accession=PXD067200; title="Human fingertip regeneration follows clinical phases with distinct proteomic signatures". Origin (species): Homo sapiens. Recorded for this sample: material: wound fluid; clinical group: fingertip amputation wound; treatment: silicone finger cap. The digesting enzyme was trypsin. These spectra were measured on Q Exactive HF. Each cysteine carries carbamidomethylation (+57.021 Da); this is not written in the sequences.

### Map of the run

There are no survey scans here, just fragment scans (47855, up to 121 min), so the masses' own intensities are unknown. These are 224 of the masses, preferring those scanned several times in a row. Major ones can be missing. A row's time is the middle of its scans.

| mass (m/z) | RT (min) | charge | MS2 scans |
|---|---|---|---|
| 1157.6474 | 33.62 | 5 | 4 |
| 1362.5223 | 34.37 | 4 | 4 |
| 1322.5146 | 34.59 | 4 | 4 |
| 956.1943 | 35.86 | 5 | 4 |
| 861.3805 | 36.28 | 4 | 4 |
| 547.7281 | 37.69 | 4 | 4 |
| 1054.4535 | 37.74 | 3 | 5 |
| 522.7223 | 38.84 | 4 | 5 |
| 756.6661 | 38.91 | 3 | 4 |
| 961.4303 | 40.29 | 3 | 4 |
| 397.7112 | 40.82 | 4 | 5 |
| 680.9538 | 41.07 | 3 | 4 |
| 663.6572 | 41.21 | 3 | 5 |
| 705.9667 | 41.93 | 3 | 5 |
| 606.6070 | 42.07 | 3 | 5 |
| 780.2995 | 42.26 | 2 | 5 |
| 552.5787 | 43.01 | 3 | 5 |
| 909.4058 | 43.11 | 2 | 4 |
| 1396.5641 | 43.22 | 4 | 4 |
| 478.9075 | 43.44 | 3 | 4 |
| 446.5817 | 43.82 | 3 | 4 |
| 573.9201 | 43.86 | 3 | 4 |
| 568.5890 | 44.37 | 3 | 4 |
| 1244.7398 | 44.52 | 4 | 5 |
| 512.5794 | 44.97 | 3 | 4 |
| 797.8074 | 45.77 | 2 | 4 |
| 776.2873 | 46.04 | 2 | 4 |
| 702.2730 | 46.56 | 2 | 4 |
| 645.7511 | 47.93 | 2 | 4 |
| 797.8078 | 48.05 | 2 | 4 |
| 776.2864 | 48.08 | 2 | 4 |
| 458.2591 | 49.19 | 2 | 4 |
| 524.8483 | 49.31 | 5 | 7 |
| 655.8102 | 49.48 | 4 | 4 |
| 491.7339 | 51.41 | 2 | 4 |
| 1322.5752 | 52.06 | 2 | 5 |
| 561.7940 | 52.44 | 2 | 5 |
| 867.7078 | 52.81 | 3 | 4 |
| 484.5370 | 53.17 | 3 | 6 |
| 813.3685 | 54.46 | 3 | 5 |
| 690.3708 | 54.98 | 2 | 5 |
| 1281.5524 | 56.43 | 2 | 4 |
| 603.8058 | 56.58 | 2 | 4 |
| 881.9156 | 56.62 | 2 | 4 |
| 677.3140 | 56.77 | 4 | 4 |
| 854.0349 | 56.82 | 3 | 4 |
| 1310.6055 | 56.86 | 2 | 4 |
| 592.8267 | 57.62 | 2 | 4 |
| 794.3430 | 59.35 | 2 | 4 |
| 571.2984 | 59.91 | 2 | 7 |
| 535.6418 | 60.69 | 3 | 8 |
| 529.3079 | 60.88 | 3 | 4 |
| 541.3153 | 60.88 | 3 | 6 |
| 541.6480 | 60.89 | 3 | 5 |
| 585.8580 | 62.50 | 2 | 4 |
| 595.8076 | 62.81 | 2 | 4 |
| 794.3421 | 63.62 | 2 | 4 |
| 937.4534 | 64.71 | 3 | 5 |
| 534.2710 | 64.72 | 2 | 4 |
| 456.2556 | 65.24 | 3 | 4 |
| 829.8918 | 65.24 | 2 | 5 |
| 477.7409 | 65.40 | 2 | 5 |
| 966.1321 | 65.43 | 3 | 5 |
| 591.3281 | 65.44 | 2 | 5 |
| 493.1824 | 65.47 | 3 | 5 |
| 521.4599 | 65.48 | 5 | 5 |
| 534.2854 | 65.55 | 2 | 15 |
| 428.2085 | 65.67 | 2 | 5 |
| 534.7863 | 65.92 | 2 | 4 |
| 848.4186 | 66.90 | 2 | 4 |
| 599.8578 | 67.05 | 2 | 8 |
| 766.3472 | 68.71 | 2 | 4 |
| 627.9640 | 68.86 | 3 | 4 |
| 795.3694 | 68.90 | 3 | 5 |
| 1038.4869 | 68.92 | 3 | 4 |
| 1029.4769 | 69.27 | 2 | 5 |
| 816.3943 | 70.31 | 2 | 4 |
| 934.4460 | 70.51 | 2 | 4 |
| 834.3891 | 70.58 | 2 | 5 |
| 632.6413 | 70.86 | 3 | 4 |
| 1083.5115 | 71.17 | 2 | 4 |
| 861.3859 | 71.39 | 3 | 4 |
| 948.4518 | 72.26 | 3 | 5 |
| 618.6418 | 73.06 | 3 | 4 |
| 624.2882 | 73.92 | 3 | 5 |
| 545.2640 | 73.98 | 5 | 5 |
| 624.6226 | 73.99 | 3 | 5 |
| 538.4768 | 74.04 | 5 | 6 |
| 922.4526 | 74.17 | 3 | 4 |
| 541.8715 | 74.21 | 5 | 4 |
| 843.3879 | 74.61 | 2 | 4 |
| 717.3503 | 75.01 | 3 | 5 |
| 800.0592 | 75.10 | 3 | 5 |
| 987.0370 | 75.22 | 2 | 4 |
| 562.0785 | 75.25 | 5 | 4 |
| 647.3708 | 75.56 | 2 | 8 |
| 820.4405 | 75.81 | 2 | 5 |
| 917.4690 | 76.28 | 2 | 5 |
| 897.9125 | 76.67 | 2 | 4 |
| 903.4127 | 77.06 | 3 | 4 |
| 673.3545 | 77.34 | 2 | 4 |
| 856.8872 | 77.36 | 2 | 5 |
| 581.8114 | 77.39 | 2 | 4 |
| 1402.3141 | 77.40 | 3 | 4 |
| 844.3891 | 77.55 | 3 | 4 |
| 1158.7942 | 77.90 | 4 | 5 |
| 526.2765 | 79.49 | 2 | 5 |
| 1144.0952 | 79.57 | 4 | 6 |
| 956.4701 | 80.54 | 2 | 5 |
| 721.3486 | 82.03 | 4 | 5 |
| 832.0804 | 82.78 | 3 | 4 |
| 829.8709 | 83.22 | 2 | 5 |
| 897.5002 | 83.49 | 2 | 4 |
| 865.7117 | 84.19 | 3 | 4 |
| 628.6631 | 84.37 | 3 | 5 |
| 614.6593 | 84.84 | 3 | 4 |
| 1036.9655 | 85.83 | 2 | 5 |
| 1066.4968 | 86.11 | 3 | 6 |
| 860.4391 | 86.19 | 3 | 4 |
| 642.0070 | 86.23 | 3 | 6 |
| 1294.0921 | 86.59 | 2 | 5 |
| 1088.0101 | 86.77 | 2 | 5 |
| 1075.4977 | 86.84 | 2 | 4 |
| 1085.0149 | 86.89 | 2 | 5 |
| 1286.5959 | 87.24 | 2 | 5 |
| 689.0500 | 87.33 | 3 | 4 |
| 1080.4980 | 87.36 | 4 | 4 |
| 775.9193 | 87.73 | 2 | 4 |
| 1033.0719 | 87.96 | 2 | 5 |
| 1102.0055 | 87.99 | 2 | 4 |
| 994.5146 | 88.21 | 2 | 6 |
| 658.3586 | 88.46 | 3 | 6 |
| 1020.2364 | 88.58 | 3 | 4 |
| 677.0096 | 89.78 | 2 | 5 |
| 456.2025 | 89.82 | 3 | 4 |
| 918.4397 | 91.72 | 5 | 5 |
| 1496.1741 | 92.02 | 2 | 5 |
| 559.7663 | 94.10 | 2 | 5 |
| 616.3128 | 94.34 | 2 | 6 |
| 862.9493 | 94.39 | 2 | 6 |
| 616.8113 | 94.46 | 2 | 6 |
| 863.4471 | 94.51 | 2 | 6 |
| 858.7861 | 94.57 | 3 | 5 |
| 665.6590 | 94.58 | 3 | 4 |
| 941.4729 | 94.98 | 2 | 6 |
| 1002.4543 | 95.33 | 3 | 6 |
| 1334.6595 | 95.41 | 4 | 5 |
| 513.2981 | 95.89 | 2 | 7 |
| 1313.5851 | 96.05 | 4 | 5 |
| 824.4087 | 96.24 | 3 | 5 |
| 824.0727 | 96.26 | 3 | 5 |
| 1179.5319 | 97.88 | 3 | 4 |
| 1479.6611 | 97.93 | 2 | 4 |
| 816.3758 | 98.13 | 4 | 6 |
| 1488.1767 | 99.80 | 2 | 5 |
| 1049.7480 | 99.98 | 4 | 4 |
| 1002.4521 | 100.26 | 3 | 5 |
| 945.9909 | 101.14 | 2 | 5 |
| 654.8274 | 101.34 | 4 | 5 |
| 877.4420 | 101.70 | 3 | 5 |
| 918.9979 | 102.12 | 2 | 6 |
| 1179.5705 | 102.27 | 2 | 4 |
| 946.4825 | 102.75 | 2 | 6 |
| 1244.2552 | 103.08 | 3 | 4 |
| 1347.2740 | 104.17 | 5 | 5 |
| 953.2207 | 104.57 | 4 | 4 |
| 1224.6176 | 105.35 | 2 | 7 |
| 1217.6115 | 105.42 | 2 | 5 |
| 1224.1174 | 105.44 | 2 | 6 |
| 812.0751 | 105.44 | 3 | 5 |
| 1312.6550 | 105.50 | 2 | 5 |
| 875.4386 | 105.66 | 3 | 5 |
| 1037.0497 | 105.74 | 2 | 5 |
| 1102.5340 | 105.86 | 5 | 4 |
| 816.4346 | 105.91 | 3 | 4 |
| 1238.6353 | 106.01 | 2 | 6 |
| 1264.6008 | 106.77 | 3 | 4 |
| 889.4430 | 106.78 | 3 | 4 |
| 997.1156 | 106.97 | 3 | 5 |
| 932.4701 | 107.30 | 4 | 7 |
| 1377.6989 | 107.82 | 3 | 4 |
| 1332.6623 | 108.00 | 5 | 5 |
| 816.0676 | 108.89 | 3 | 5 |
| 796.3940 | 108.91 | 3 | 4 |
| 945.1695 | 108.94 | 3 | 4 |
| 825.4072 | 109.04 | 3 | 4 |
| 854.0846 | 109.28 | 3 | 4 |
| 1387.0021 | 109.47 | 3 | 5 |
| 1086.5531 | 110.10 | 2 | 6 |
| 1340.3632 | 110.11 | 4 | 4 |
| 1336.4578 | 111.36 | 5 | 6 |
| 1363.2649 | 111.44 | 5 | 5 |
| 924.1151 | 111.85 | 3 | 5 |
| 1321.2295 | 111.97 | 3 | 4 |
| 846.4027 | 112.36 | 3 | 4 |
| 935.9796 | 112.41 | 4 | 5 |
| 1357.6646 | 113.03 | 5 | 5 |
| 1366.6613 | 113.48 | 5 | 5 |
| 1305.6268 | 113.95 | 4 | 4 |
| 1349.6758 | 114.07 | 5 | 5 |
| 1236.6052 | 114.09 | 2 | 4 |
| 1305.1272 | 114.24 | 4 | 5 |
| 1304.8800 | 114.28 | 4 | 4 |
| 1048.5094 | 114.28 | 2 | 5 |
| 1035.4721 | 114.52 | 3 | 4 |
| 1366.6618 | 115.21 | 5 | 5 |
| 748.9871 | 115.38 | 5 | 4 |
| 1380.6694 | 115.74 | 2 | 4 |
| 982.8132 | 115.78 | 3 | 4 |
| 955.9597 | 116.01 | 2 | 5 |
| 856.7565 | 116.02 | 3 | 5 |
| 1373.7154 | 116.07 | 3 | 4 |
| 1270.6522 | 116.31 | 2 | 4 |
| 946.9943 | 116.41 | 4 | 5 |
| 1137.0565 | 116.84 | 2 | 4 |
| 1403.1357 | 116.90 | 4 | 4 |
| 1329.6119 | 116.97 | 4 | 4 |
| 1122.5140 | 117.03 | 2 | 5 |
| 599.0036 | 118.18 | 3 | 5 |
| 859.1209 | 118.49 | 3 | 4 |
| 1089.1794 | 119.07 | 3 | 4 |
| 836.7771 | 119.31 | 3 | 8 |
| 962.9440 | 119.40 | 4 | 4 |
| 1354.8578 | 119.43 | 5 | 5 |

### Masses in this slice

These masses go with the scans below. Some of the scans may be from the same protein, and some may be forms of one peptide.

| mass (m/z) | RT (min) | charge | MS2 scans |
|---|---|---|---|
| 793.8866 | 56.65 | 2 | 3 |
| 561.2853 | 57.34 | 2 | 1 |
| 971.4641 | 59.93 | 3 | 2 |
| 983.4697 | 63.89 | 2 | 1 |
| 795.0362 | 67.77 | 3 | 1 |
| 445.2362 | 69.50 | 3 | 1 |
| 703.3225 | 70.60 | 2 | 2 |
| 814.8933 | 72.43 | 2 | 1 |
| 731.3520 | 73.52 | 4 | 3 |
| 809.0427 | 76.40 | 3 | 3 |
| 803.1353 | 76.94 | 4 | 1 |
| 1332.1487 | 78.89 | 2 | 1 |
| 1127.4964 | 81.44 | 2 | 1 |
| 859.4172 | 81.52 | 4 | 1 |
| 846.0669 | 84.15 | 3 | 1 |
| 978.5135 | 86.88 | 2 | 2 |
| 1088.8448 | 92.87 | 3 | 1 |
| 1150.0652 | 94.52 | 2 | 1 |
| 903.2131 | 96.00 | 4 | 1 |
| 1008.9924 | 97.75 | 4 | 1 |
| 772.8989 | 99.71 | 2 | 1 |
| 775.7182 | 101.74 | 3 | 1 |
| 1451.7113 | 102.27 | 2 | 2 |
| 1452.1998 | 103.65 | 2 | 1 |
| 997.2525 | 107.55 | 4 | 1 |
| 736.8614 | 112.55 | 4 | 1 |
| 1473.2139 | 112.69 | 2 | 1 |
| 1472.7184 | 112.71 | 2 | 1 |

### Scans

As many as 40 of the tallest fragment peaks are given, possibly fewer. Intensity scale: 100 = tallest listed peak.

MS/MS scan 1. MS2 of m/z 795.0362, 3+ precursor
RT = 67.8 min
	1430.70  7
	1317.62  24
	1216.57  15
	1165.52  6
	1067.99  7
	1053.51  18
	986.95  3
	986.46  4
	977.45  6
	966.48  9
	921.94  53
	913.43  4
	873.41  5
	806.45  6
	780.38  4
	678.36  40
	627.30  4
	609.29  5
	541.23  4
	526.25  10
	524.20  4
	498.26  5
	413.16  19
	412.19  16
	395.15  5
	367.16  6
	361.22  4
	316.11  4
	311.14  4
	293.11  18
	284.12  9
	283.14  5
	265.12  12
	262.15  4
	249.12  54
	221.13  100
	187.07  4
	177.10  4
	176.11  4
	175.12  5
Possible peptides:
1. TFYEPGEEITYSCKPGYVSR [99%]
Protein: Beta-2-glycoprotein 1 (APOH, P02749)
Interpreted peaks: 175.12 [y1]; 187.07 [GE internal]; 221.13 [a2]; 249.12 [b2]; 262.15 [y2]; 265.12 [TY internal]; 283.14 [FY-CO internal]; 284.12 [EPG internal]; 293.11 [YE internal]; 311.14 [FY internal]; 316.11 [GEE internal]; 361.22 [y3]; 412.19 [b3]; 413.16 [EPGE internal]; 526.25 [PGEEI internal]; 541.23 [b4]; 627.30 [PGEEIT internal]; 678.36 [y6]; 780.38 [y13^2+]; 806.45 [y7]; 873.41 [y15^2+]; 921.94 [y16^2+]; 966.48 [y8]; 977.45 [y17-H2O^2+]; 986.46 [y17^2+]; 1053.51 [y9]; 1067.99 [y18^2+]; 1216.57 [y10]; 1317.62 [y11]; 1430.70 [y12]

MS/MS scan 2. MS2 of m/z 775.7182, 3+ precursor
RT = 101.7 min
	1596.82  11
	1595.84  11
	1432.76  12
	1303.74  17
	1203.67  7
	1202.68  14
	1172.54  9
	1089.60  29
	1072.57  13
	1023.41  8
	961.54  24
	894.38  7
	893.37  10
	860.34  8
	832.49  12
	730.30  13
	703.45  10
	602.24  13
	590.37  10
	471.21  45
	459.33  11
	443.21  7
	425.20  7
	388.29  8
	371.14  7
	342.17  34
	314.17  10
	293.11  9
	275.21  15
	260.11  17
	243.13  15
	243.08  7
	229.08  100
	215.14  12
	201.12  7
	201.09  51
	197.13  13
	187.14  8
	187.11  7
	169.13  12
Possible peptides:
1. [+26.0157]-SDLEMQYETLQEELMALKK [90%]
Protein: Keratin, type I cytoskeletal 9 (KRT9, P35527) (or a close relative)
Interpreted peaks: 187.14 [TL-CO internal]; 197.13 [TL-H2O internal]; 201.09 [a2]; 215.14 [TL internal]; 229.08 [b2]; 243.13 [LE internal]; 260.11 [MQ internal]; 275.21 [y2]; 293.11 [YE internal]; 314.17 [a3]; 342.17 [b3]; 388.29 [y3]; 443.21 [a4]; 459.33 [y4]; 471.21 [b4]; 590.37 [y5]; 602.24 [b5]; 703.45 [y6]; 730.30 [b6]; 832.49 [y7]; 893.37 [b7]; 961.54 [y8]; 1072.57 [y9-NH3]; 1089.60 [y9]; 1202.68 [y10]; 1303.74 [y11]; 1432.76 [y12]; 1595.84 [y13]

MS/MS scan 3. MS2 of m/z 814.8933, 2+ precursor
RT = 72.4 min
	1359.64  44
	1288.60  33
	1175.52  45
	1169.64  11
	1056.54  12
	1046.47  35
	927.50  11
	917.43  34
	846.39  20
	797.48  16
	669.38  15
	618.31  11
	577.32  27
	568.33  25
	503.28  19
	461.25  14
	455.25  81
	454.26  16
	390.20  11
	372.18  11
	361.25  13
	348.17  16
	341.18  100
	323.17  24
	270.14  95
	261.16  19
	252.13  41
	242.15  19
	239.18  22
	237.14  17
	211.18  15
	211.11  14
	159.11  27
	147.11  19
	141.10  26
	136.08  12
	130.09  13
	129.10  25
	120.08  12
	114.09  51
Possible peptides:
1. [+42.0106]-VQALEEANNDLENK [80%]
Protein: Keratin, type I cytoskeletal 9 (KRT9, P35527) (or a close relative), if the peptide is right
Interpreted peaks: 114.09 [a1]; 129.10 [y1-H2O]; 130.09 [y1-NH3]; 147.11 [y1]; 242.15 [a2]; 252.13 [b2-H2O]; 261.16 [y2]; 270.14 [b2]; 323.17 [b3-H2O]; 341.18 [b3]; 372.18 [y3-H2O]; 390.20 [y3]; 454.26 [b4]; 503.28 [y4]; 618.31 [y5]; 846.39 [y7]; 917.43 [y8]; 1046.47 [y9]; 1175.52 [y10]; 1288.60 [y11]; 1359.64 [y12]

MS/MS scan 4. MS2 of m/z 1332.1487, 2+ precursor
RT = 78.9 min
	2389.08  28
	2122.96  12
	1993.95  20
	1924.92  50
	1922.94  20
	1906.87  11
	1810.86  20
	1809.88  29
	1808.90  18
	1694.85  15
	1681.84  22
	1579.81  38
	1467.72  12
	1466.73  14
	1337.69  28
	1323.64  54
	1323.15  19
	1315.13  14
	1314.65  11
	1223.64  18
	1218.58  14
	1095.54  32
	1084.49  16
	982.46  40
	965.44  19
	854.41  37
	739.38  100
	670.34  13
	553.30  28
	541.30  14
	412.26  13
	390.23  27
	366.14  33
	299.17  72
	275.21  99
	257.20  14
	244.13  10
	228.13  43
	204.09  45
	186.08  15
Possible peptides:
1. VQALEEANNDLENKIQDWYDKK [99%]
Protein: Keratin, type I cytoskeletal 9 (KRT9, P35527) (or a close relative)
Interpreted peaks: 228.13 [b2]; 244.13 [DK internal]; 257.20 [y2-H2O]; 275.21 [y2]; 299.17 [b3]; 390.23 [y3]; 412.26 [b4]; 541.30 [b5]; 553.30 [y4]; 670.34 [b6]; 739.38 [y5]; 854.41 [y6]; 965.44 [y7-NH3]; 982.46 [y7]; 1084.49 [b10]; 1095.54 [y8]; 1218.58 [y20^2+]; 1223.64 [y9]; 1323.15 [precursor-H2O^2+]; 1323.64 [precursor-NH3^2+]; 1337.69 [y10]; 1466.73 [y11]; 1579.81 [y12]; 1681.84 [b15]; 1694.85 [y13]; 1808.90 [y14]; 1809.88 [b16]; 1922.94 [y15]; 1924.92 [b17]; 1993.95 [y16]; 2389.08 [b20]

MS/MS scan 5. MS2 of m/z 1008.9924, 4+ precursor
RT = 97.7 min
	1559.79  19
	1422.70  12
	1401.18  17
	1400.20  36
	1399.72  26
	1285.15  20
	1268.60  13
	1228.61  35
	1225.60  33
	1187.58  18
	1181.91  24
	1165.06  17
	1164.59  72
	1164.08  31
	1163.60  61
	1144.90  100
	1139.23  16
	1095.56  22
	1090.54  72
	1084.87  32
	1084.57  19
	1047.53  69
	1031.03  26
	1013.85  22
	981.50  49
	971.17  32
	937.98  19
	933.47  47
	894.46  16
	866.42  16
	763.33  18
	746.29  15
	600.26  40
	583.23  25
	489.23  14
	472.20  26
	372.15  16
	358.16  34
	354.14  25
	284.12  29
Possible peptides:
1. DIENQYETQITQIEHEVSSSGQEVQSSAK[+42.0470]EVTQLR [30%]
Protein: Keratin, type I cytoskeletal 9 (KRT9, P35527) (or a close relative), if the peptide is right
Interpreted peaks: 354.14 [ENQ-H2O internal]; 358.16 [b3]; 372.15 [ENQ internal]; 472.20 [b4]; 583.23 [b5-NH3]; 600.26 [b5]; 746.29 [b6-NH3]; 763.33 [b6]; 1164.59 [y21^2+]; 1400.20 [y25^2+]

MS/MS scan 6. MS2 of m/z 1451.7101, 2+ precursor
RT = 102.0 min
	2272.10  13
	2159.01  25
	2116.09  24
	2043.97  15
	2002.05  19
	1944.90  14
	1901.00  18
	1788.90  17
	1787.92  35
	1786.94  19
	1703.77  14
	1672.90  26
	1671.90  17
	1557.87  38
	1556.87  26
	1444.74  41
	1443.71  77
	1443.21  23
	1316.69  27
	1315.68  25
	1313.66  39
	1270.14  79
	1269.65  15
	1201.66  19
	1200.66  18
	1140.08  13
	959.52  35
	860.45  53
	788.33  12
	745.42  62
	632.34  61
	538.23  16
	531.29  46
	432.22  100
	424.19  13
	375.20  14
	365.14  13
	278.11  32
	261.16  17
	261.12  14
Possible peptides:
1. NYSPYYNTIDDLKDQIVDLTVGNNK [99%]
Protein: Keratin, type I cytoskeletal 9 (KRT9, P35527) (or a close relative)
Interpreted peaks: 261.12 [PY internal]; 261.16 [y2]; 278.11 [b2]; 365.14 [b3]; 375.20 [y3]; 424.19 [PYY internal]; 432.22 [y4]; 531.29 [y5]; 538.23 [PYYN internal]; 632.34 [y6]; 745.42 [y7]; 788.33 [b6]; 860.45 [y8]; 959.52 [y9]; 1200.66 [y11]; 1201.66 [y11 isotope]; 1269.65 [y22^2+]; 1315.68 [y12]; 1316.69 [y12 isotope]; 1556.87 [y14]; 1557.87 [y14 isotope]; 1671.90 [y15]; 1672.90 [y15 isotope]; 1786.94 [y16]

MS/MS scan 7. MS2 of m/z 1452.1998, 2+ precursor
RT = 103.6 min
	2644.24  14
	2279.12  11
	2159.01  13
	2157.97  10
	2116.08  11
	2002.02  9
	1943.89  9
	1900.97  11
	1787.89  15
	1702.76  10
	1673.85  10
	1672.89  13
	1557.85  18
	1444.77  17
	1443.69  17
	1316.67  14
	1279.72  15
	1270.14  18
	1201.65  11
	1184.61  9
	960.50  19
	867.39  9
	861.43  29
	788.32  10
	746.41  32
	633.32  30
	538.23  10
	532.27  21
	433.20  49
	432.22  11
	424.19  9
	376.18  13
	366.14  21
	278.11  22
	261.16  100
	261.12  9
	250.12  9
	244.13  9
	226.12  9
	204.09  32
Compared with scan 6, this peptide measures about 0.98 Da heavier. Recurring here: scan 6's b2, b6 and y2. Shifted by that mass: scan 6's y3 to 376.18, y4 to 433.20, y5 to 532.27, y6 to 633.32, y7 to 746.41.
Possible peptides:
1. NYSPYYNTIDDLKDQIVDLTVGN[+0.9840]NK [98%]
Protein: Keratin, type I cytoskeletal 9 (KRT9, P35527) (or a close relative)
Interpreted peaks: 244.13 [y2-NH3]; 250.12 [a2]; 261.12 [PY internal]; 261.16 [y2]; 278.11 [b2]; 376.18 [y3]; 424.19 [PYY internal]; 433.20 [y4]; 532.27 [y5]; 538.23 [PYYN internal]; 633.32 [y6]; 746.41 [y7]; 788.32 [b6]; 861.43 [y8]; 960.50 [y9]; 1184.61 [y11-NH3]; 1201.65 [y11]; 1270.14 [y22^2+]; 1316.67 [y12]; 1443.69 [precursor-NH3^2+]; 1444.77 [y13]; 1557.85 [y14]; 1672.89 [y15]; 1702.76 [b14]; 1787.89 [y16]; 1900.97 [y17]; 1943.89 [b16]; 2002.02 [y18]; 2116.08 [y19]; 2157.97 [b18]; 2279.12 [y20]

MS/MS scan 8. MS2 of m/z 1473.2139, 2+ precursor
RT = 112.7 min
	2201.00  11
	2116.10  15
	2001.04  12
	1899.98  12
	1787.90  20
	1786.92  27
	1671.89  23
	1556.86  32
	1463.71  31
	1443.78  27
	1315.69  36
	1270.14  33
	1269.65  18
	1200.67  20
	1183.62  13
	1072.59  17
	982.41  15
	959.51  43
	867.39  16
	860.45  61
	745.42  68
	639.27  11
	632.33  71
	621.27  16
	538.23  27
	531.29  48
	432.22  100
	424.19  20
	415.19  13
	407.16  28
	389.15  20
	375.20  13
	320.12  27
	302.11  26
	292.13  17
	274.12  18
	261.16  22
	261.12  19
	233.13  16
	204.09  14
Possible peptides:
1. [+43.0058]-NYSPYYNTIDDLKDQIVDLTVGNNK [30%]
Protein: Keratin, type I cytoskeletal 9 (KRT9, P35527) (or a close relative), if the peptide is right
Interpreted peaks: 233.13 [PY-CO internal]; 261.12 [PY internal]; 261.16 [y2]; 375.20 [y3]; 415.19 [y4-NH3]; 424.19 [PYY internal]; 432.22 [y4]; 531.29 [y5]; 538.23 [PYYN internal]; 632.33 [y6]; 639.27 [PYYNT internal]; 745.42 [y7]; 860.45 [y8]; 959.51 [y9]; 1072.59 [y10]; 1183.62 [y11-NH3]; 1200.67 [y11]; 1269.65 [y22^2+]; 1270.14 [y22^2+ isotope]; 1315.69 [y12]; 1443.78 [y13]; 1556.86 [y14]; 1671.89 [y15]; 1786.92 [y16]; 2001.04 [y18]; 2201.00 [b18]

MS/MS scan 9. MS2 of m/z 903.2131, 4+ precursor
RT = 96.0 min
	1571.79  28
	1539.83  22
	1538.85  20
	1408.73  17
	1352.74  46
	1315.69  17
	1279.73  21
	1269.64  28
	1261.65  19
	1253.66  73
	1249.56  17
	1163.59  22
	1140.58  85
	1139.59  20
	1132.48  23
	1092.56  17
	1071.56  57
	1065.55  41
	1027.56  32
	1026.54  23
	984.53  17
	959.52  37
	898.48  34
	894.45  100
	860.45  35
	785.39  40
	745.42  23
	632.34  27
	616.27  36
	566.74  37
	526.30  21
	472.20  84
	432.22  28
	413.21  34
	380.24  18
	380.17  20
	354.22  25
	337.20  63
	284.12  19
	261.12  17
Possible peptides:
1. GPAAIQK[+42.0106]NYSPYYNTIDDLKDQIVDLTVGNNK [35%]
Protein: Keratin, type I cytoskeletal 9 (KRT9, P35527) (or a close relative), if the peptide is right
Interpreted peaks: 432.22 [y4]; 632.34 [y6]; 745.42 [y7]; 860.45 [y8]; 959.52 [y9]; 1139.59 [y20^2+]; 1269.64 [y22^2+]; 1315.69 [y12]; 1538.85 [y14-H2O]; 1539.83 [y14-NH3]

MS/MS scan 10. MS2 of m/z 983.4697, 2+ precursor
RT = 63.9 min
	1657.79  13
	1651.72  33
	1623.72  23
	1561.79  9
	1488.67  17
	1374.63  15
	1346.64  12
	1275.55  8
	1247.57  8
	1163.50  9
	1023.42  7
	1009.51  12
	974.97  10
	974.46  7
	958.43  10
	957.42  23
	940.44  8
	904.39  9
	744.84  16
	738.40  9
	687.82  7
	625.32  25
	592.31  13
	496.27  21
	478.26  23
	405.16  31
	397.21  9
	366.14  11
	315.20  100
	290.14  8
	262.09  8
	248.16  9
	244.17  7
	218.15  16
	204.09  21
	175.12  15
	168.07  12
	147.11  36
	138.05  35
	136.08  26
Possible peptides:
1. CPFPSRPDNGFVNYPAK [99%]
Protein: Beta-2-glycoprotein 1 (APOH, P02749)
Interpreted peaks: 136.08 [Imm-Y]; 147.11 [y1]; 218.15 [y2]; 315.20 [y3]; 405.16 [b3]; 478.26 [y4]; 592.31 [y5]; 687.82 [b12^2+]; 744.84 [b13^2+]; 957.42 [b8]; 974.46 [precursor-H2O^2+]; 974.97 [precursor-H2O^2+ isotope]; 1009.51 [y9]; 1275.55 [b11]; 1374.63 [b12]; 1488.67 [b13]; 1561.79 [y14]; 1651.72 [b14]

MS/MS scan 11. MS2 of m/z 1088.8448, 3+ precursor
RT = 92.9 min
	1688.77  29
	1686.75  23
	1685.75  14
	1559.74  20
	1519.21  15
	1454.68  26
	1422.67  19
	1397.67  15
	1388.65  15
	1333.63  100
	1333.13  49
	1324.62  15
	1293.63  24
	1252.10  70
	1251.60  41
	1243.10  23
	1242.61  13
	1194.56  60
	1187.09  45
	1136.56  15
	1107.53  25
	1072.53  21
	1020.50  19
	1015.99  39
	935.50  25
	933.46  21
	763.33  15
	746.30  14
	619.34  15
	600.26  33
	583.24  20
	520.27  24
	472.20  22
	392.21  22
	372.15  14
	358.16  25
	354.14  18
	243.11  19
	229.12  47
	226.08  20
Possible peptides:
1. DIENQYETQITQIEHEVSSSGQEVQSSAK [99%]
Protein: Keratin, type I cytoskeletal 9 (KRT9, P35527) (or a close relative)
Interpreted peaks: 229.12 [b2]; 243.11 [NQ internal]; 354.14 [ENQ-H2O internal]; 358.16 [b3]; 372.15 [ENQ internal]; 392.21 [y4]; 472.20 [b4]; 520.27 [y5]; 583.24 [b5-NH3]; 600.26 [b5]; 619.34 [y6]; 746.30 [b6-NH3]; 763.33 [b6]; 933.46 [y9]; 1015.99 [y19^2+]; 1020.50 [y10]; 1072.53 [y20^2+]; 1107.53 [y11]; 1136.56 [y21^2+]; 1187.09 [y22^2+]; 1194.56 [y12]; 1242.61 [y23-H2O^2+]; 1243.10 [y23-H2O^2+ isotope]; 1251.60 [y23^2+]; 1252.10 [y23^2+ isotope]; 1293.63 [y13]; 1324.62 [y24-NH3^2+]; 1333.13 [y24^2+]; 1333.63 [y24^2+ isotope]; 1388.65 [y25-NH3^2+]; 1422.67 [y14]; 1559.74 [y15]; 1688.77 [y16]

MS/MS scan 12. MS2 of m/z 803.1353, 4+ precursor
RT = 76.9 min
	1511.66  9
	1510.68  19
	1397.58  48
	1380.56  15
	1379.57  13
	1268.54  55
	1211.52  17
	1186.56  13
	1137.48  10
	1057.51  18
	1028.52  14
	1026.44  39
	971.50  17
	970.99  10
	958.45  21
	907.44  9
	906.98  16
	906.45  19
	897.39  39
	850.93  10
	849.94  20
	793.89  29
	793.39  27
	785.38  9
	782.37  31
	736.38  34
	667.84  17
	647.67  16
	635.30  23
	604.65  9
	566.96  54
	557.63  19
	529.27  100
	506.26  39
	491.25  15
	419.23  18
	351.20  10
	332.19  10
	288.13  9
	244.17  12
Possible peptides: no confident match

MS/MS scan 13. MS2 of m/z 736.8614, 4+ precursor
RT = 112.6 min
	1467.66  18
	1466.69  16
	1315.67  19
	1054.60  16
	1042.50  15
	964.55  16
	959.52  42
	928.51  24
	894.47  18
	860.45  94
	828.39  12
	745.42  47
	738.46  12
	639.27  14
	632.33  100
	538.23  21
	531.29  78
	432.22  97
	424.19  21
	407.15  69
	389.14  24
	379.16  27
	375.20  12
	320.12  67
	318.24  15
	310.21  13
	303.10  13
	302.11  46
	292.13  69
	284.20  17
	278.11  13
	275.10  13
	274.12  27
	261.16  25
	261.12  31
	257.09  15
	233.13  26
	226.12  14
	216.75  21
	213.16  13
Possible peptides:
1. [+42.0106]-NYSPYYNTIDDLKDQIVDLTVGNNK [40%]
Protein: Keratin, type I cytoskeletal 9 (KRT9, P35527) (or a close relative), if the peptide is right
Interpreted peaks: 213.16 [IV internal]; 233.13 [PY-CO internal]; 261.12 [PY internal]; 261.16 [y2]; 278.11 [YN internal]; 292.13 [a2]; 302.11 [b2-H2O]; 303.10 [b2-NH3]; 320.12 [b2]; 375.20 [y3]; 379.16 [a3]; 389.14 [b3-H2O]; 407.15 [b3]; 424.19 [PYY internal]; 432.22 [y4]; 531.29 [y5]; 538.23 [PYYN internal]; 632.33 [y6]; 639.27 [PYYNT internal]; 745.42 [y7]; 860.45 [y8]; 959.52 [y9]; 1054.60 [y10-H2O]; 1315.67 [y12]

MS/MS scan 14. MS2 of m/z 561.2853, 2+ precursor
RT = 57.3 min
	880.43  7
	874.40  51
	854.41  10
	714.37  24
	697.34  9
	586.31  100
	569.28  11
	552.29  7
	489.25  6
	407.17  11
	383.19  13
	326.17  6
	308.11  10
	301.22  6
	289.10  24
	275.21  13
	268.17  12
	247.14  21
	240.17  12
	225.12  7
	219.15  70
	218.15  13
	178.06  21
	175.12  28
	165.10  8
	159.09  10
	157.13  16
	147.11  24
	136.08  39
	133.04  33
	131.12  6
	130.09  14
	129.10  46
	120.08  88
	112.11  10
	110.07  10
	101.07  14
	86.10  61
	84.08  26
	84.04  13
Compared with scan 4, this peptide measures about 1541.73 Da lighter. Shared peaks include that scan's y2 and y6. Shifted by that mass: that scan's b17 to 383.19 (b3 here).
Possible peptides:
1. [+26.0157]-IQDWYDKK [75%]
Protein: Keratin, type I cytoskeletal 9 (KRT9, P35527) (or a close relative), if the peptide is right
Interpreted peaks: 84.04 [Imm-Q-NH3]; 84.08 [Imm-K-NH3]; 86.10 [Imm-L/I]; 101.07 [Imm-Q]; 112.11 [a1]; 129.10 [y1-H2O]; 130.09 [y1-NH3]; 136.08 [Imm-Y]; 147.11 [y1]; 159.09 [Imm-W]; 240.17 [a2]; 268.17 [b2]; 275.21 [y2]; 383.19 [b3]; 854.41 [y6]

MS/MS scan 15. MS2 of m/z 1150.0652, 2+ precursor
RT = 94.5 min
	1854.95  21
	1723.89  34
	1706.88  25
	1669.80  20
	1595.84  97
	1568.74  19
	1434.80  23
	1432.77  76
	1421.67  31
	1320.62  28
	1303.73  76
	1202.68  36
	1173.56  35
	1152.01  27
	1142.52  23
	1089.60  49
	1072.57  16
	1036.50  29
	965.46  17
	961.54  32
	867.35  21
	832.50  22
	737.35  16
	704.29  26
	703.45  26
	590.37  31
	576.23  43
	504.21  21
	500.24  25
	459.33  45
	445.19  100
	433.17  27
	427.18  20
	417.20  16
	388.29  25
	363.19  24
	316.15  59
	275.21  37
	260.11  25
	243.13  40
Against scan 2, the neutral mass is about 26.02 Da lighter. The peaks in common include scan 2's y6, y7, y8, y9, y10, y11, y12 and y13. Moved by the same mass: that scan's b3 to 316.15, b4 to 445.19, b5 to 576.23, b6 to 704.29, b7 to 867.35.
Possible peptides:
1. SDLEMQYETLQEELMALKK [99%]
Protein: Keratin, type I cytoskeletal 9 (KRT9, P35527) (or a close relative)
Interpreted peaks: 243.13 [LE internal]; 260.11 [MQ internal]; 275.21 [y2]; 316.15 [b3]; 388.29 [y3]; 417.20 [a4]; 427.18 [b4-H2O]; 445.19 [b4]; 459.33 [y4]; 500.24 [LQEE internal]; 576.23 [b5]; 590.37 [y5]; 703.45 [y6]; 704.29 [b6]; 832.50 [y7]; 867.35 [b7]; 961.54 [y8]; 1072.57 [y9-NH3]; 1089.60 [y9]; 1202.68 [y10]; 1303.73 [y11]; 1432.77 [y12]; 1595.84 [y13]; 1706.88 [y14-NH3]; 1723.89 [y14]; 1854.95 [y15]

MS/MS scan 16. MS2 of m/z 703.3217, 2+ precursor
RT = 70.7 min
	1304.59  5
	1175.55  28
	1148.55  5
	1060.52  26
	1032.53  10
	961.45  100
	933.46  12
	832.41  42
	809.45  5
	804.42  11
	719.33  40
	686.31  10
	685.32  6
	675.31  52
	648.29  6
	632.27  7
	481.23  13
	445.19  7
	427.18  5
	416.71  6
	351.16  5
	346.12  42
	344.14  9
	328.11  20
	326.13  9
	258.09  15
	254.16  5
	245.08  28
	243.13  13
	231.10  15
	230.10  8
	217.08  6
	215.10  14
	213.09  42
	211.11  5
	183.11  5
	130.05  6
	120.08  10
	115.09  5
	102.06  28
Possible peptides:
1. IDIDAEEKSQEE [60%]
Protein: Probable glucose sensor protein SLC5A4 (SLC5A4, Q9NY91), if the peptide is right
Interpreted peaks: 102.06 [Imm-E]; 130.05 [y1-H2O]; 211.11 [b2-H2O]

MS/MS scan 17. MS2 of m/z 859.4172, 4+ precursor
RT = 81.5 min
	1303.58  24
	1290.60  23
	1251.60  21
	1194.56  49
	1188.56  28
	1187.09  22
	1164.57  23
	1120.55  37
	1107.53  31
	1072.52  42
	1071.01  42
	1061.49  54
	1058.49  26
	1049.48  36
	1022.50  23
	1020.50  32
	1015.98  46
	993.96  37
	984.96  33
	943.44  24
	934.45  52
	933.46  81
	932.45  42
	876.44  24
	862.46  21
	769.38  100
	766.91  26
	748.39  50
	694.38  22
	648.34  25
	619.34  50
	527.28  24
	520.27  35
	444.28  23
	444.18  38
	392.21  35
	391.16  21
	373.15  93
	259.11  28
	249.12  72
Possible peptides:
1. K[+42.0470]DIENQYETQITQIEHEVSSSGQEVQSSAK [35%]
Protein: Keratin, type I cytoskeletal 9 (KRT9, P35527) (or a close relative), if the peptide is right
Interpreted peaks: 392.21 [y4]; 520.27 [y5]; 619.34 [y6]; 748.39 [y7]; 876.44 [y8]; 933.46 [b7]; 1015.98 [y19^2+]; 1020.50 [y10]; 1072.52 [y20^2+]; 1107.53 [y11]; 1164.57 [b19^2+]; 1187.09 [y22^2+]; 1194.56 [y12]; 1251.60 [b21^2+]

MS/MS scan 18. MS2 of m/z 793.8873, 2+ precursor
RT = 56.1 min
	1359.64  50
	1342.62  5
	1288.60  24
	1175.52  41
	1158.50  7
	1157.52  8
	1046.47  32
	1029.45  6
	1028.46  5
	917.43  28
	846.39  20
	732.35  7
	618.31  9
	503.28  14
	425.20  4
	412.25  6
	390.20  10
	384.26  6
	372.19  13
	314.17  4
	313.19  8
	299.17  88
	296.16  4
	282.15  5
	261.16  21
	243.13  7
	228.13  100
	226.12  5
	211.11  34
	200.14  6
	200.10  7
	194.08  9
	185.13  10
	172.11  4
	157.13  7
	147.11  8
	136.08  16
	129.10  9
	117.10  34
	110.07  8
Against scan 4, this peptide measures about 1076.52 Da lighter. Shared peaks include that scan's b2, b3 and b4. Shifted by that mass: scan 4's y9 to 147.11 (y1 here), y12 to 503.28 (y4 here), y13 to 618.31 (y5 here), y16 to 917.43 (y8 here).
Possible peptides:
1. VQALEEANNDLENK [99%]
Protein: Keratin, type I cytoskeletal 9 (KRT9, P35527) (or a close relative)
Interpreted peaks: 129.10 [y1-H2O]; 147.11 [y1]; 157.13 [AL-CO internal]; 172.11 [QA-CO internal]; 185.13 [AL internal]; 200.10 [QA internal]; 200.14 [a2]; 211.11 [b2-NH3]; 228.13 [b2]; 243.13 [LE internal]; 261.16 [y2]; 282.15 [b3-NH3]; 296.16 [ALE-H2O internal]; 299.17 [b3]; 313.19 [QAL internal]; 314.17 [ALE internal]; 372.19 [y3-H2O]; 384.26 [a4]; 390.20 [y3]; 412.25 [b4]; 503.28 [y4]; 618.31 [y5]; 732.35 [y6]; 846.39 [y7]; 917.43 [y8]; 1028.46 [y9-H2O]; 1029.45 [y9-NH3]; 1046.47 [y9]; 1157.52 [y10-H2O]; 1175.52 [y10]; 1288.60 [y11]; 1342.62 [y12-NH3]; 1359.64 [y12]

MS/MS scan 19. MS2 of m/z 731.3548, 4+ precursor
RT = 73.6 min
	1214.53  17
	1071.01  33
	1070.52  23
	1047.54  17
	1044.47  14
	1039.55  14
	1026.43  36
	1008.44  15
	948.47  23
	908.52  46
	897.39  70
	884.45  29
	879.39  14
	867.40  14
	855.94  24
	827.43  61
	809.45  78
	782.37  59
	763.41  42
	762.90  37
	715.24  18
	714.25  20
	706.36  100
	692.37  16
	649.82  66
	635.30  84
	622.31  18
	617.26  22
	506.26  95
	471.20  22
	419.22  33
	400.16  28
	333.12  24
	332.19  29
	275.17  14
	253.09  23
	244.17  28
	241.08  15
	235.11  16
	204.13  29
Possible peptides:
1. LEK[+42.0470]EIETYHNLLEGGQEDFESSGAGK [30%]
Protein: Keratin, type I cytoskeletal 9 (KRT9, P35527) (or a close relative), if the peptide is right
Interpreted peaks: 204.13 [y2]; 275.17 [y3]; 332.19 [y4]; 419.22 [y5]; 506.26 [y6]; 635.30 [y7]; 782.37 [y8]; 897.39 [y9]; 1026.43 [y10]

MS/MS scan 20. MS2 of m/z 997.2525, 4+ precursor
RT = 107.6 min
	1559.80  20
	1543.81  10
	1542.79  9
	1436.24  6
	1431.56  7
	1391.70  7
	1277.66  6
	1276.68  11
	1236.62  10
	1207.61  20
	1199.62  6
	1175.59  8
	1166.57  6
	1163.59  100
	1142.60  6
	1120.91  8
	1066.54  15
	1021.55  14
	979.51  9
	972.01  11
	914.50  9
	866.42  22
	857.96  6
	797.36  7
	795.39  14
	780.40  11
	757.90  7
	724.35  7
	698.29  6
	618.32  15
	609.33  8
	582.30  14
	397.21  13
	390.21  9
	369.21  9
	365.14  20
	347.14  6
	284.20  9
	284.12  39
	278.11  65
Possible peptides:
1. NYSPYYNTIDDLKDQIVDLTVGNNK[+42.0470]TLLDIDNTR [15%]
2. NYSPYYNTIDDLK[+42.0470]DQIVDLTVGNNKTLLDIDNTR [15%]
Positional isomers that this scan does not fully resolve.
Protein: Keratin, type I cytoskeletal 9 (KRT9, P35527) (or a close relative), if the peptide is right
Interpreted peaks, taking the likeliest candidate: 278.11 [b2]; 347.14 [b3-H2O]; 365.14 [b3]; 390.21 [y3]; 618.32 [y5]; 1175.59 [y30^3+]

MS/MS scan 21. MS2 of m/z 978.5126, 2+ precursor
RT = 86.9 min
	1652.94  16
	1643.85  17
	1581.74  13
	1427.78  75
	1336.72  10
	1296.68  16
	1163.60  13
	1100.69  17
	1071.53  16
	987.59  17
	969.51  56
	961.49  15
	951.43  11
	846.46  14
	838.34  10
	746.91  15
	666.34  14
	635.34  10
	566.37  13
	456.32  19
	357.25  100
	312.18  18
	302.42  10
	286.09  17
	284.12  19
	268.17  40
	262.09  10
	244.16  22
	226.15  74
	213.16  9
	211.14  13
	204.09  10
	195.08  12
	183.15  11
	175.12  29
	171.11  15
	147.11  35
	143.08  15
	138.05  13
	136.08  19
Possible peptides:
1. [+42.0106]-TCPKPDDLPFSTVVPLK [30%]
2. TCPK[+42.0106]PDDLPFSTVVPLK [10%]
Positional isomers that this scan does not fully resolve.
Protein: Beta-2-glycoprotein 1 (APOH, P02749), if the peptide is right
Interpreted peaks, taking the likeliest candidate: 147.11 [y1]; 183.15 [LP-CO internal]; 211.14 [LP internal]; 226.15 [PK internal]; 286.09 [b2-H2O]; 357.25 [y3]; 456.32 [y4]; 666.34 [PKPDDL internal]; 838.34 [b7-H2O]; 951.43 [b8-H2O]; 969.51 [precursor-H2O^2+]; 987.59 [y9]; 1427.78 [y13]; 1652.94 [y15]

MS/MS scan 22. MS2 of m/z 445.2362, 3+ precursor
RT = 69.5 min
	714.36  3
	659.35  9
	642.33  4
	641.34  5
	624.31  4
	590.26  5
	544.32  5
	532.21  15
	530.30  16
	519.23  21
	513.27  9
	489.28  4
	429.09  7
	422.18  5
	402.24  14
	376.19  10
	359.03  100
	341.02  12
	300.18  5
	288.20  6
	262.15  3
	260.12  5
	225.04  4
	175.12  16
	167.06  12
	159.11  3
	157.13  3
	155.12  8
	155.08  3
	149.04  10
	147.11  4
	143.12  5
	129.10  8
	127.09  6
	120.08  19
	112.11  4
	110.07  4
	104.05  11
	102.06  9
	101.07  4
Possible peptides:
1. [+26.0157]-IKFEMEQNLR [85%]
Protein: Keratin, type I cytoskeletal 9 (KRT9, P35527) (or a close relative)
Interpreted peaks: 101.07 [Imm-Q]; 102.06 [Imm-E]; 104.05 [Imm-M]; 112.11 [a1]; 120.08 [Imm-F]; 175.12 [y1]; 288.20 [y2]; 402.24 [y3]; 513.27 [y4-NH3]; 530.30 [y4]; 544.32 [b4]; 641.34 [y5-H2O]; 659.35 [y5]

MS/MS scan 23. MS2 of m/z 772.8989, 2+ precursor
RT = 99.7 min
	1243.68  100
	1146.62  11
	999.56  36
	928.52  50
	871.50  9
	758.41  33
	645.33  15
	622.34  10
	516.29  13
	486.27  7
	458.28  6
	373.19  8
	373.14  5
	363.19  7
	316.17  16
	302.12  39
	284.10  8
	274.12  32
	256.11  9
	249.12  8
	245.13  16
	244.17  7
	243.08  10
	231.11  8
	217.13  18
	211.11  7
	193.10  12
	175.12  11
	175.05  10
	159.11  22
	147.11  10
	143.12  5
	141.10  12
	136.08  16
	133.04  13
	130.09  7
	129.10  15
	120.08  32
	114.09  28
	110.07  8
Possible peptides:
1. [+42.0106]-VCPFAGILENGAVR [85%]
Protein: Beta-2-glycoprotein 1 (APOH, P02749)
Interpreted peaks: 114.09 [a1]; 120.08 [Imm-F]; 133.04 [Imm-C(cam)]; 175.12 [y1]; 217.13 [PF-CO internal]; 245.13 [PF internal]; 274.12 [a2]; 284.10 [b2-H2O]; 302.12 [b2]; 316.17 [PFA internal]; 486.27 [PFAGI internal]; 516.29 [y5]; 622.34 [y12^2+]; 645.33 [y6]; 758.41 [y7]; 871.50 [y8]; 928.52 [y9]; 999.56 [y10]; 1146.62 [y11]; 1243.68 [y12]

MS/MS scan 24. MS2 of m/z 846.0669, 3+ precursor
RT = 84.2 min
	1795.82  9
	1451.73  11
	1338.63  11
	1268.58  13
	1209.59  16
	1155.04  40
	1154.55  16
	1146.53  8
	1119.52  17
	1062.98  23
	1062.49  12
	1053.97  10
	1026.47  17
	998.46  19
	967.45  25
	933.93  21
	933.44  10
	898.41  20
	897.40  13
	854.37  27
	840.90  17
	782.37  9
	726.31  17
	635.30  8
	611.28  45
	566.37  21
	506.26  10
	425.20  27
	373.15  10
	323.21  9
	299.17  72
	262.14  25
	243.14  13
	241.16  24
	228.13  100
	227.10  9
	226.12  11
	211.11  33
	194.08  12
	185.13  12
Against scan 4, the neutral mass is about 127.10 Da lighter. Recurring here: scan 4's b2 and b3. Shifted by that mass, divided by the ion's charge: that scan's y15 to 1795.82 (y14 here), y20^2+ to 1155.04 (y19^2+ here).
Possible peptides:
1. VQALEEAN[+0.9840]NDLENKIQDWYDK [95%]
Protein: Keratin, type I cytoskeletal 9 (KRT9, P35527) (or a close relative)
Interpreted peaks: 185.13 [AL internal]; 211.11 [b2-NH3]; 228.13 [b2]; 243.14 [LE internal]; 262.14 [y2]; 299.17 [b3]; 425.20 [y3]; 611.28 [y4]; 726.31 [y5]; 840.90 [y13^2+]; 854.37 [y6]; 898.41 [y14^2+]; 933.93 [y15^2+]; 967.45 [y7]; 998.46 [y16^2+]; 1053.97 [y17-H2O^2+]; 1062.98 [y17^2+]; 1119.52 [y18^2+]; 1146.53 [y19-NH3^2+]; 1155.04 [y19^2+]; 1209.59 [y9]; 1338.63 [y10]; 1451.73 [y11]; 1795.82 [y14]

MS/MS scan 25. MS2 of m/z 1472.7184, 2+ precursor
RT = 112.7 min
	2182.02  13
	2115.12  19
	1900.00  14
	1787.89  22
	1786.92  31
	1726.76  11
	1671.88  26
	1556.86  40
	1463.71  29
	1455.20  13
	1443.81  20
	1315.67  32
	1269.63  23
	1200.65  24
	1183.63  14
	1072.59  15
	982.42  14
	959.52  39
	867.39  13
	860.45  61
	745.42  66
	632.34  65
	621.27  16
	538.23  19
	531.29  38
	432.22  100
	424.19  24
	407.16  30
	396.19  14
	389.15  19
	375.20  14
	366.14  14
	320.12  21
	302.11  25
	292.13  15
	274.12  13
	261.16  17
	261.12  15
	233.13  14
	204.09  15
Relative to scan 6, the neutral mass is about 42.02 Da heavier. Shared peaks include that scan's y8, y9, y11, y12, y14, y15, y16 and y22^2+. Moved by the same mass: scan 6's b2 to 320.12, b3 to 407.16.
Possible peptides:
1. [+42.0106]-NYSPYYNTIDDLKDQIVDLTVGNNK [65%]
Protein: Keratin, type I cytoskeletal 9 (KRT9, P35527) (or a close relative), if the peptide is right
Interpreted peaks: 233.13 [PY-CO internal]; 261.12 [PY internal]; 261.16 [y2]; 292.13 [a2]; 302.11 [b2-H2O]; 320.12 [b2]; 375.20 [y3]; 389.15 [b3-H2O]; 407.16 [b3]; 424.19 [PYY internal]; 432.22 [y4]; 531.29 [y5]; 538.23 [PYYN internal]; 632.34 [y6]; 745.42 [y7]; 860.45 [y8]; 959.52 [y9]; 1072.59 [y10]; 1183.63 [y11-NH3]; 1200.65 [y11]; 1269.63 [y22^2+]; 1315.67 [y12]; 1463.71 [precursor-H2O^2+]; 1556.86 [y14]; 1671.88 [y15]; 1726.76 [b14-H2O]; 1786.92 [y16]; 1900.00 [y17]; 2115.12 [y19]; 2182.02 [b18-H2O]

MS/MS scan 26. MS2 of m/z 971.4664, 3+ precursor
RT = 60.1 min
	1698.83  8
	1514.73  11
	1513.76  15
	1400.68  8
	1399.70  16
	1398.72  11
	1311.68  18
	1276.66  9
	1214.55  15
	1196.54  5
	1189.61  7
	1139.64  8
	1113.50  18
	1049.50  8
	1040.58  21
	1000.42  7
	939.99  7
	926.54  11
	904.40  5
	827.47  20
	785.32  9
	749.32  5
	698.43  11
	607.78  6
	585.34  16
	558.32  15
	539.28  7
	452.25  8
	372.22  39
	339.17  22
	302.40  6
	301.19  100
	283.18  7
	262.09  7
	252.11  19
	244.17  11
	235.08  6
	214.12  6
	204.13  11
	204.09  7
Possible peptides:
1. NHKEEM[+15.9949]SQLTGQNSGDVNVEINVAPGK via the M+1 peak [50%]
2. NHKEEM[+15.9949]SQLTGQN[+0.9840]SGDVNVEINVAPGK [35%]
Either deamidation, or the instrument picked a heavier isotope.
Protein: Keratin, type I cytoskeletal 9 (KRT9, P35527) (or a close relative)
Interpreted peaks, taking the likeliest candidate: 204.13 [y2]; 214.12 [VN internal]; 235.08 [b2-NH3]; 252.11 [b2]; 283.18 [y3-H2O]; 301.19 [y3]; 372.22 [y4]; 585.34 [y6]; 607.78 [b10^2+]; 698.43 [y7]; 785.32 [b6]; 827.47 [y8]; 926.54 [y9]; 1000.42 [b8]; 1040.58 [y10]; 1049.50 [b9-CH4SO]; 1113.50 [b9]; 1139.64 [y11]; 1196.54 [b10-H2O]; 1214.55 [b10]; 1311.68 [y13]; 1398.72 [y14]

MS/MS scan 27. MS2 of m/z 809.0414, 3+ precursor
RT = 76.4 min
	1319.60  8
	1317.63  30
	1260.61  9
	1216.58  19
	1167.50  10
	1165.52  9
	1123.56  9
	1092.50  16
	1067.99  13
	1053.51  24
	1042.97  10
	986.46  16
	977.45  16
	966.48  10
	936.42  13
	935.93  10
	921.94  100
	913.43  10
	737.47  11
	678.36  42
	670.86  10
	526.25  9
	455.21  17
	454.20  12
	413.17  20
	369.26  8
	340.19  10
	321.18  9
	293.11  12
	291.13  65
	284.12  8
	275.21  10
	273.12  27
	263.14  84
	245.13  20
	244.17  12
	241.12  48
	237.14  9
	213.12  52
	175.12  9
Possible peptides:
1. [+42.0106]-TFYEPGEEITYSCKPGYVSR [35%]
Protein: Beta-2-glycoprotein 1 (APOH, P02749), if the peptide is right
Interpreted peaks: 175.12 [y1]; 245.13 [y2-NH3]; 263.14 [a2]; 273.12 [b2-H2O]; 284.12 [EPG internal]; 291.13 [b2]; 293.11 [YE internal]; 413.17 [EPGE internal]; 454.20 [b3]; 526.25 [PGEEI internal]; 678.36 [y6]; 913.43 [y16-NH3^2+]; 921.94 [y16^2+]; 966.48 [y8]; 977.45 [y17-H2O^2+]; 986.46 [y17^2+]; 1053.51 [y9]; 1067.99 [y18^2+]; 1216.58 [y10]; 1317.63 [y11]

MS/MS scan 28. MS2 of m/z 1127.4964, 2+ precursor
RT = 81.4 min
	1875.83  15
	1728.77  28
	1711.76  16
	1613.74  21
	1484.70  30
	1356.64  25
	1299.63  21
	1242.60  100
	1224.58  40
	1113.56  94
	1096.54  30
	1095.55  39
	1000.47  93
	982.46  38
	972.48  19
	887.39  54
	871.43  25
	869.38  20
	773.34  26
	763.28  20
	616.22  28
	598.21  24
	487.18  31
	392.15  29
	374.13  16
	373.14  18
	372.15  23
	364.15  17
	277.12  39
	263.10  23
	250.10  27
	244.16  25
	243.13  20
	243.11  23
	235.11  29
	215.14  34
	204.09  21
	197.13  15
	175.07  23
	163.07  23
Possible peptides:
1. EIETYHNLLEGGQEDFESSG [99%]
Protein: Keratin, type I cytoskeletal 9 (KRT9, P35527) (or a close relative)
Interpreted peaks: 163.07 [y2]; 175.07 [SS internal]; 215.14 [a2]; 235.11 [DF-CO internal]; 243.11 [GGQ internal]; 243.13 [b2]; 250.10 [y3]; 263.10 [DF internal]; 277.12 [FE internal]; 364.15 [FES internal]; 373.14 [QED internal]; 374.13 [EDF-H2O internal]; 392.15 [EDF internal]; 773.34 [b6]; 869.38 [b7-H2O]; 887.39 [b7]; 972.48 [a8]; 982.46 [b8-H2O]; 1000.47 [b8]; 1095.55 [b9-H2O]; 1096.54 [b9-NH3]; 1113.56 [b9]; 1224.58 [b10-H2O]; 1242.60 [b10]; 1299.63 [b11]; 1356.64 [b12]; 1484.70 [b13]; 1613.74 [b14]; 1711.76 [b15-NH3]; 1728.77 [b15]; 1875.83 [b16]

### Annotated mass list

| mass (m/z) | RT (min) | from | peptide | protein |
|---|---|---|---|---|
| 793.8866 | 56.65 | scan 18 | VQALEEANNDLENK | KRT9 (or a close relative) |
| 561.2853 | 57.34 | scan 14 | [+26.0157]-IQDWYDKK (uncertain) | KRT9 (or a close relative), if the peptide is right |
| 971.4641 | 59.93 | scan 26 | NHKEEM[+15.9949]SQLTGQNSGDVNVEINVAPGK via the M+1 peak (uncertain) | KRT9 (or a close relative) |
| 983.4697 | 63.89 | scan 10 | CPFPSRPDNGFVNYPAK | APOH |
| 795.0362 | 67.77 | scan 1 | TFYEPGEEITYSCKPGYVSR | APOH |
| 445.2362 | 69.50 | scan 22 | [+26.0157]-IKFEMEQNLR | KRT9 (or a close relative) |
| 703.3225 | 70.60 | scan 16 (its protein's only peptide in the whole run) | IDIDAEEKSQEE (uncertain) | SLC5A4, if the peptide is right (rests on one peptide) |
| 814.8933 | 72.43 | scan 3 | [+42.0106]-VQALEEANNDLENK (uncertain) | KRT9 (or a close relative), if the peptide is right |
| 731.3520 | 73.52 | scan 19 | LEK[+42.0470]EIETYHNLLEGGQEDFESSGAGK (only a guess) | KRT9 (or a close relative), if the peptide is right |
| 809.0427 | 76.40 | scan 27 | [+42.0106]-TFYEPGEEITYSCKPGYVSR (only a guess) | APOH, if the peptide is right |
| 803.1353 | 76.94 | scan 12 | unknown | - |
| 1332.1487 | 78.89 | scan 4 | VQALEEANNDLENKIQDWYDKK | KRT9 (or a close relative) |
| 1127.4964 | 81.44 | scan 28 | EIETYHNLLEGGQEDFESSG | KRT9 (or a close relative) |
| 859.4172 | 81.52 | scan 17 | K[+42.0470]DIENQYETQITQIEHEVSSSGQEVQSSAK (only a guess) | KRT9 (or a close relative), if the peptide is right |
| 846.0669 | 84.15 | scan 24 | VQALEEAN[+0.9840]NDLENKIQDWYDK | KRT9 (or a close relative) |
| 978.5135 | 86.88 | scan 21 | [+42.0106]-TCPKPDDLPFSTVVPLK (only a guess) | APOH, if the peptide is right |
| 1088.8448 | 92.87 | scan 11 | DIENQYETQITQIEHEVSSSGQEVQSSAK | KRT9 (or a close relative) |
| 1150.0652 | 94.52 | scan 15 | SDLEMQYETLQEELMALKK | KRT9 (or a close relative) |
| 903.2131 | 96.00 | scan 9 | GPAAIQK[+42.0106]NYSPYYNTIDDLKDQIVDLTVGNNK (only a guess) | KRT9 (or a close relative), if the peptide is right |
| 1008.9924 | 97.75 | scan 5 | DIENQYETQITQIEHEVSSSGQEVQSSAK[+42.0470]EVTQLR (only a guess) | KRT9 (or a close relative), if the peptide is right |
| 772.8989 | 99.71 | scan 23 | [+42.0106]-VCPFAGILENGAVR | APOH |
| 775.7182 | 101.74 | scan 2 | [+26.0157]-SDLEMQYETLQEELMALKK | KRT9 (or a close relative) |
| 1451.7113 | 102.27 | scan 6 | NYSPYYNTIDDLKDQIVDLTVGNNK | KRT9 (or a close relative) |
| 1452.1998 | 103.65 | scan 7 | NYSPYYNTIDDLKDQIVDLTVGN[+0.9840]NK | KRT9 (or a close relative) |
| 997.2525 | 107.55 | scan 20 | NYSPYYNTIDDLKDQIVDLTVGNNK[+42.0470]TLLDIDNTR (only a guess) | KRT9 (or a close relative), if the peptide is right |
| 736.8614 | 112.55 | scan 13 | [+42.0106]-NYSPYYNTIDDLKDQIVDLTVGNNK (only a guess) | KRT9 (or a close relative), if the peptide is right |
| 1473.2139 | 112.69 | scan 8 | [+43.0058]-NYSPYYNTIDDLKDQIVDLTVGNNK (only a guess) | KRT9 (or a close relative), if the peptide is right |
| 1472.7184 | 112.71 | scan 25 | [+42.0106]-NYSPYYNTIDDLKDQIVDLTVGNNK (uncertain) | KRT9 (or a close relative), if the peptide is right |

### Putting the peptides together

- Scans 1, 10 and 23: 3 peptides of Beta-2-glycoprotein 1 (APOH, P02749). These scans cover residues 39-58, 83-96 and 205-221 of its 345 residues. Scans 21 and 27 may belong here too.
- Scans 2, 4, 6, 7, 11, 15, 18, 22, 24, 26 and 28: 9 peptides of Keratin, type I cytoskeletal 9 (KRT9, P35527). These scans cover residues 171-192, 200-224, 241-250, 272-317, 340-368 and 450-469 of its 623 residues. Scans 3, 5, 8, 9, 13, 14, 17, 19, 20 and 25 may belong here too.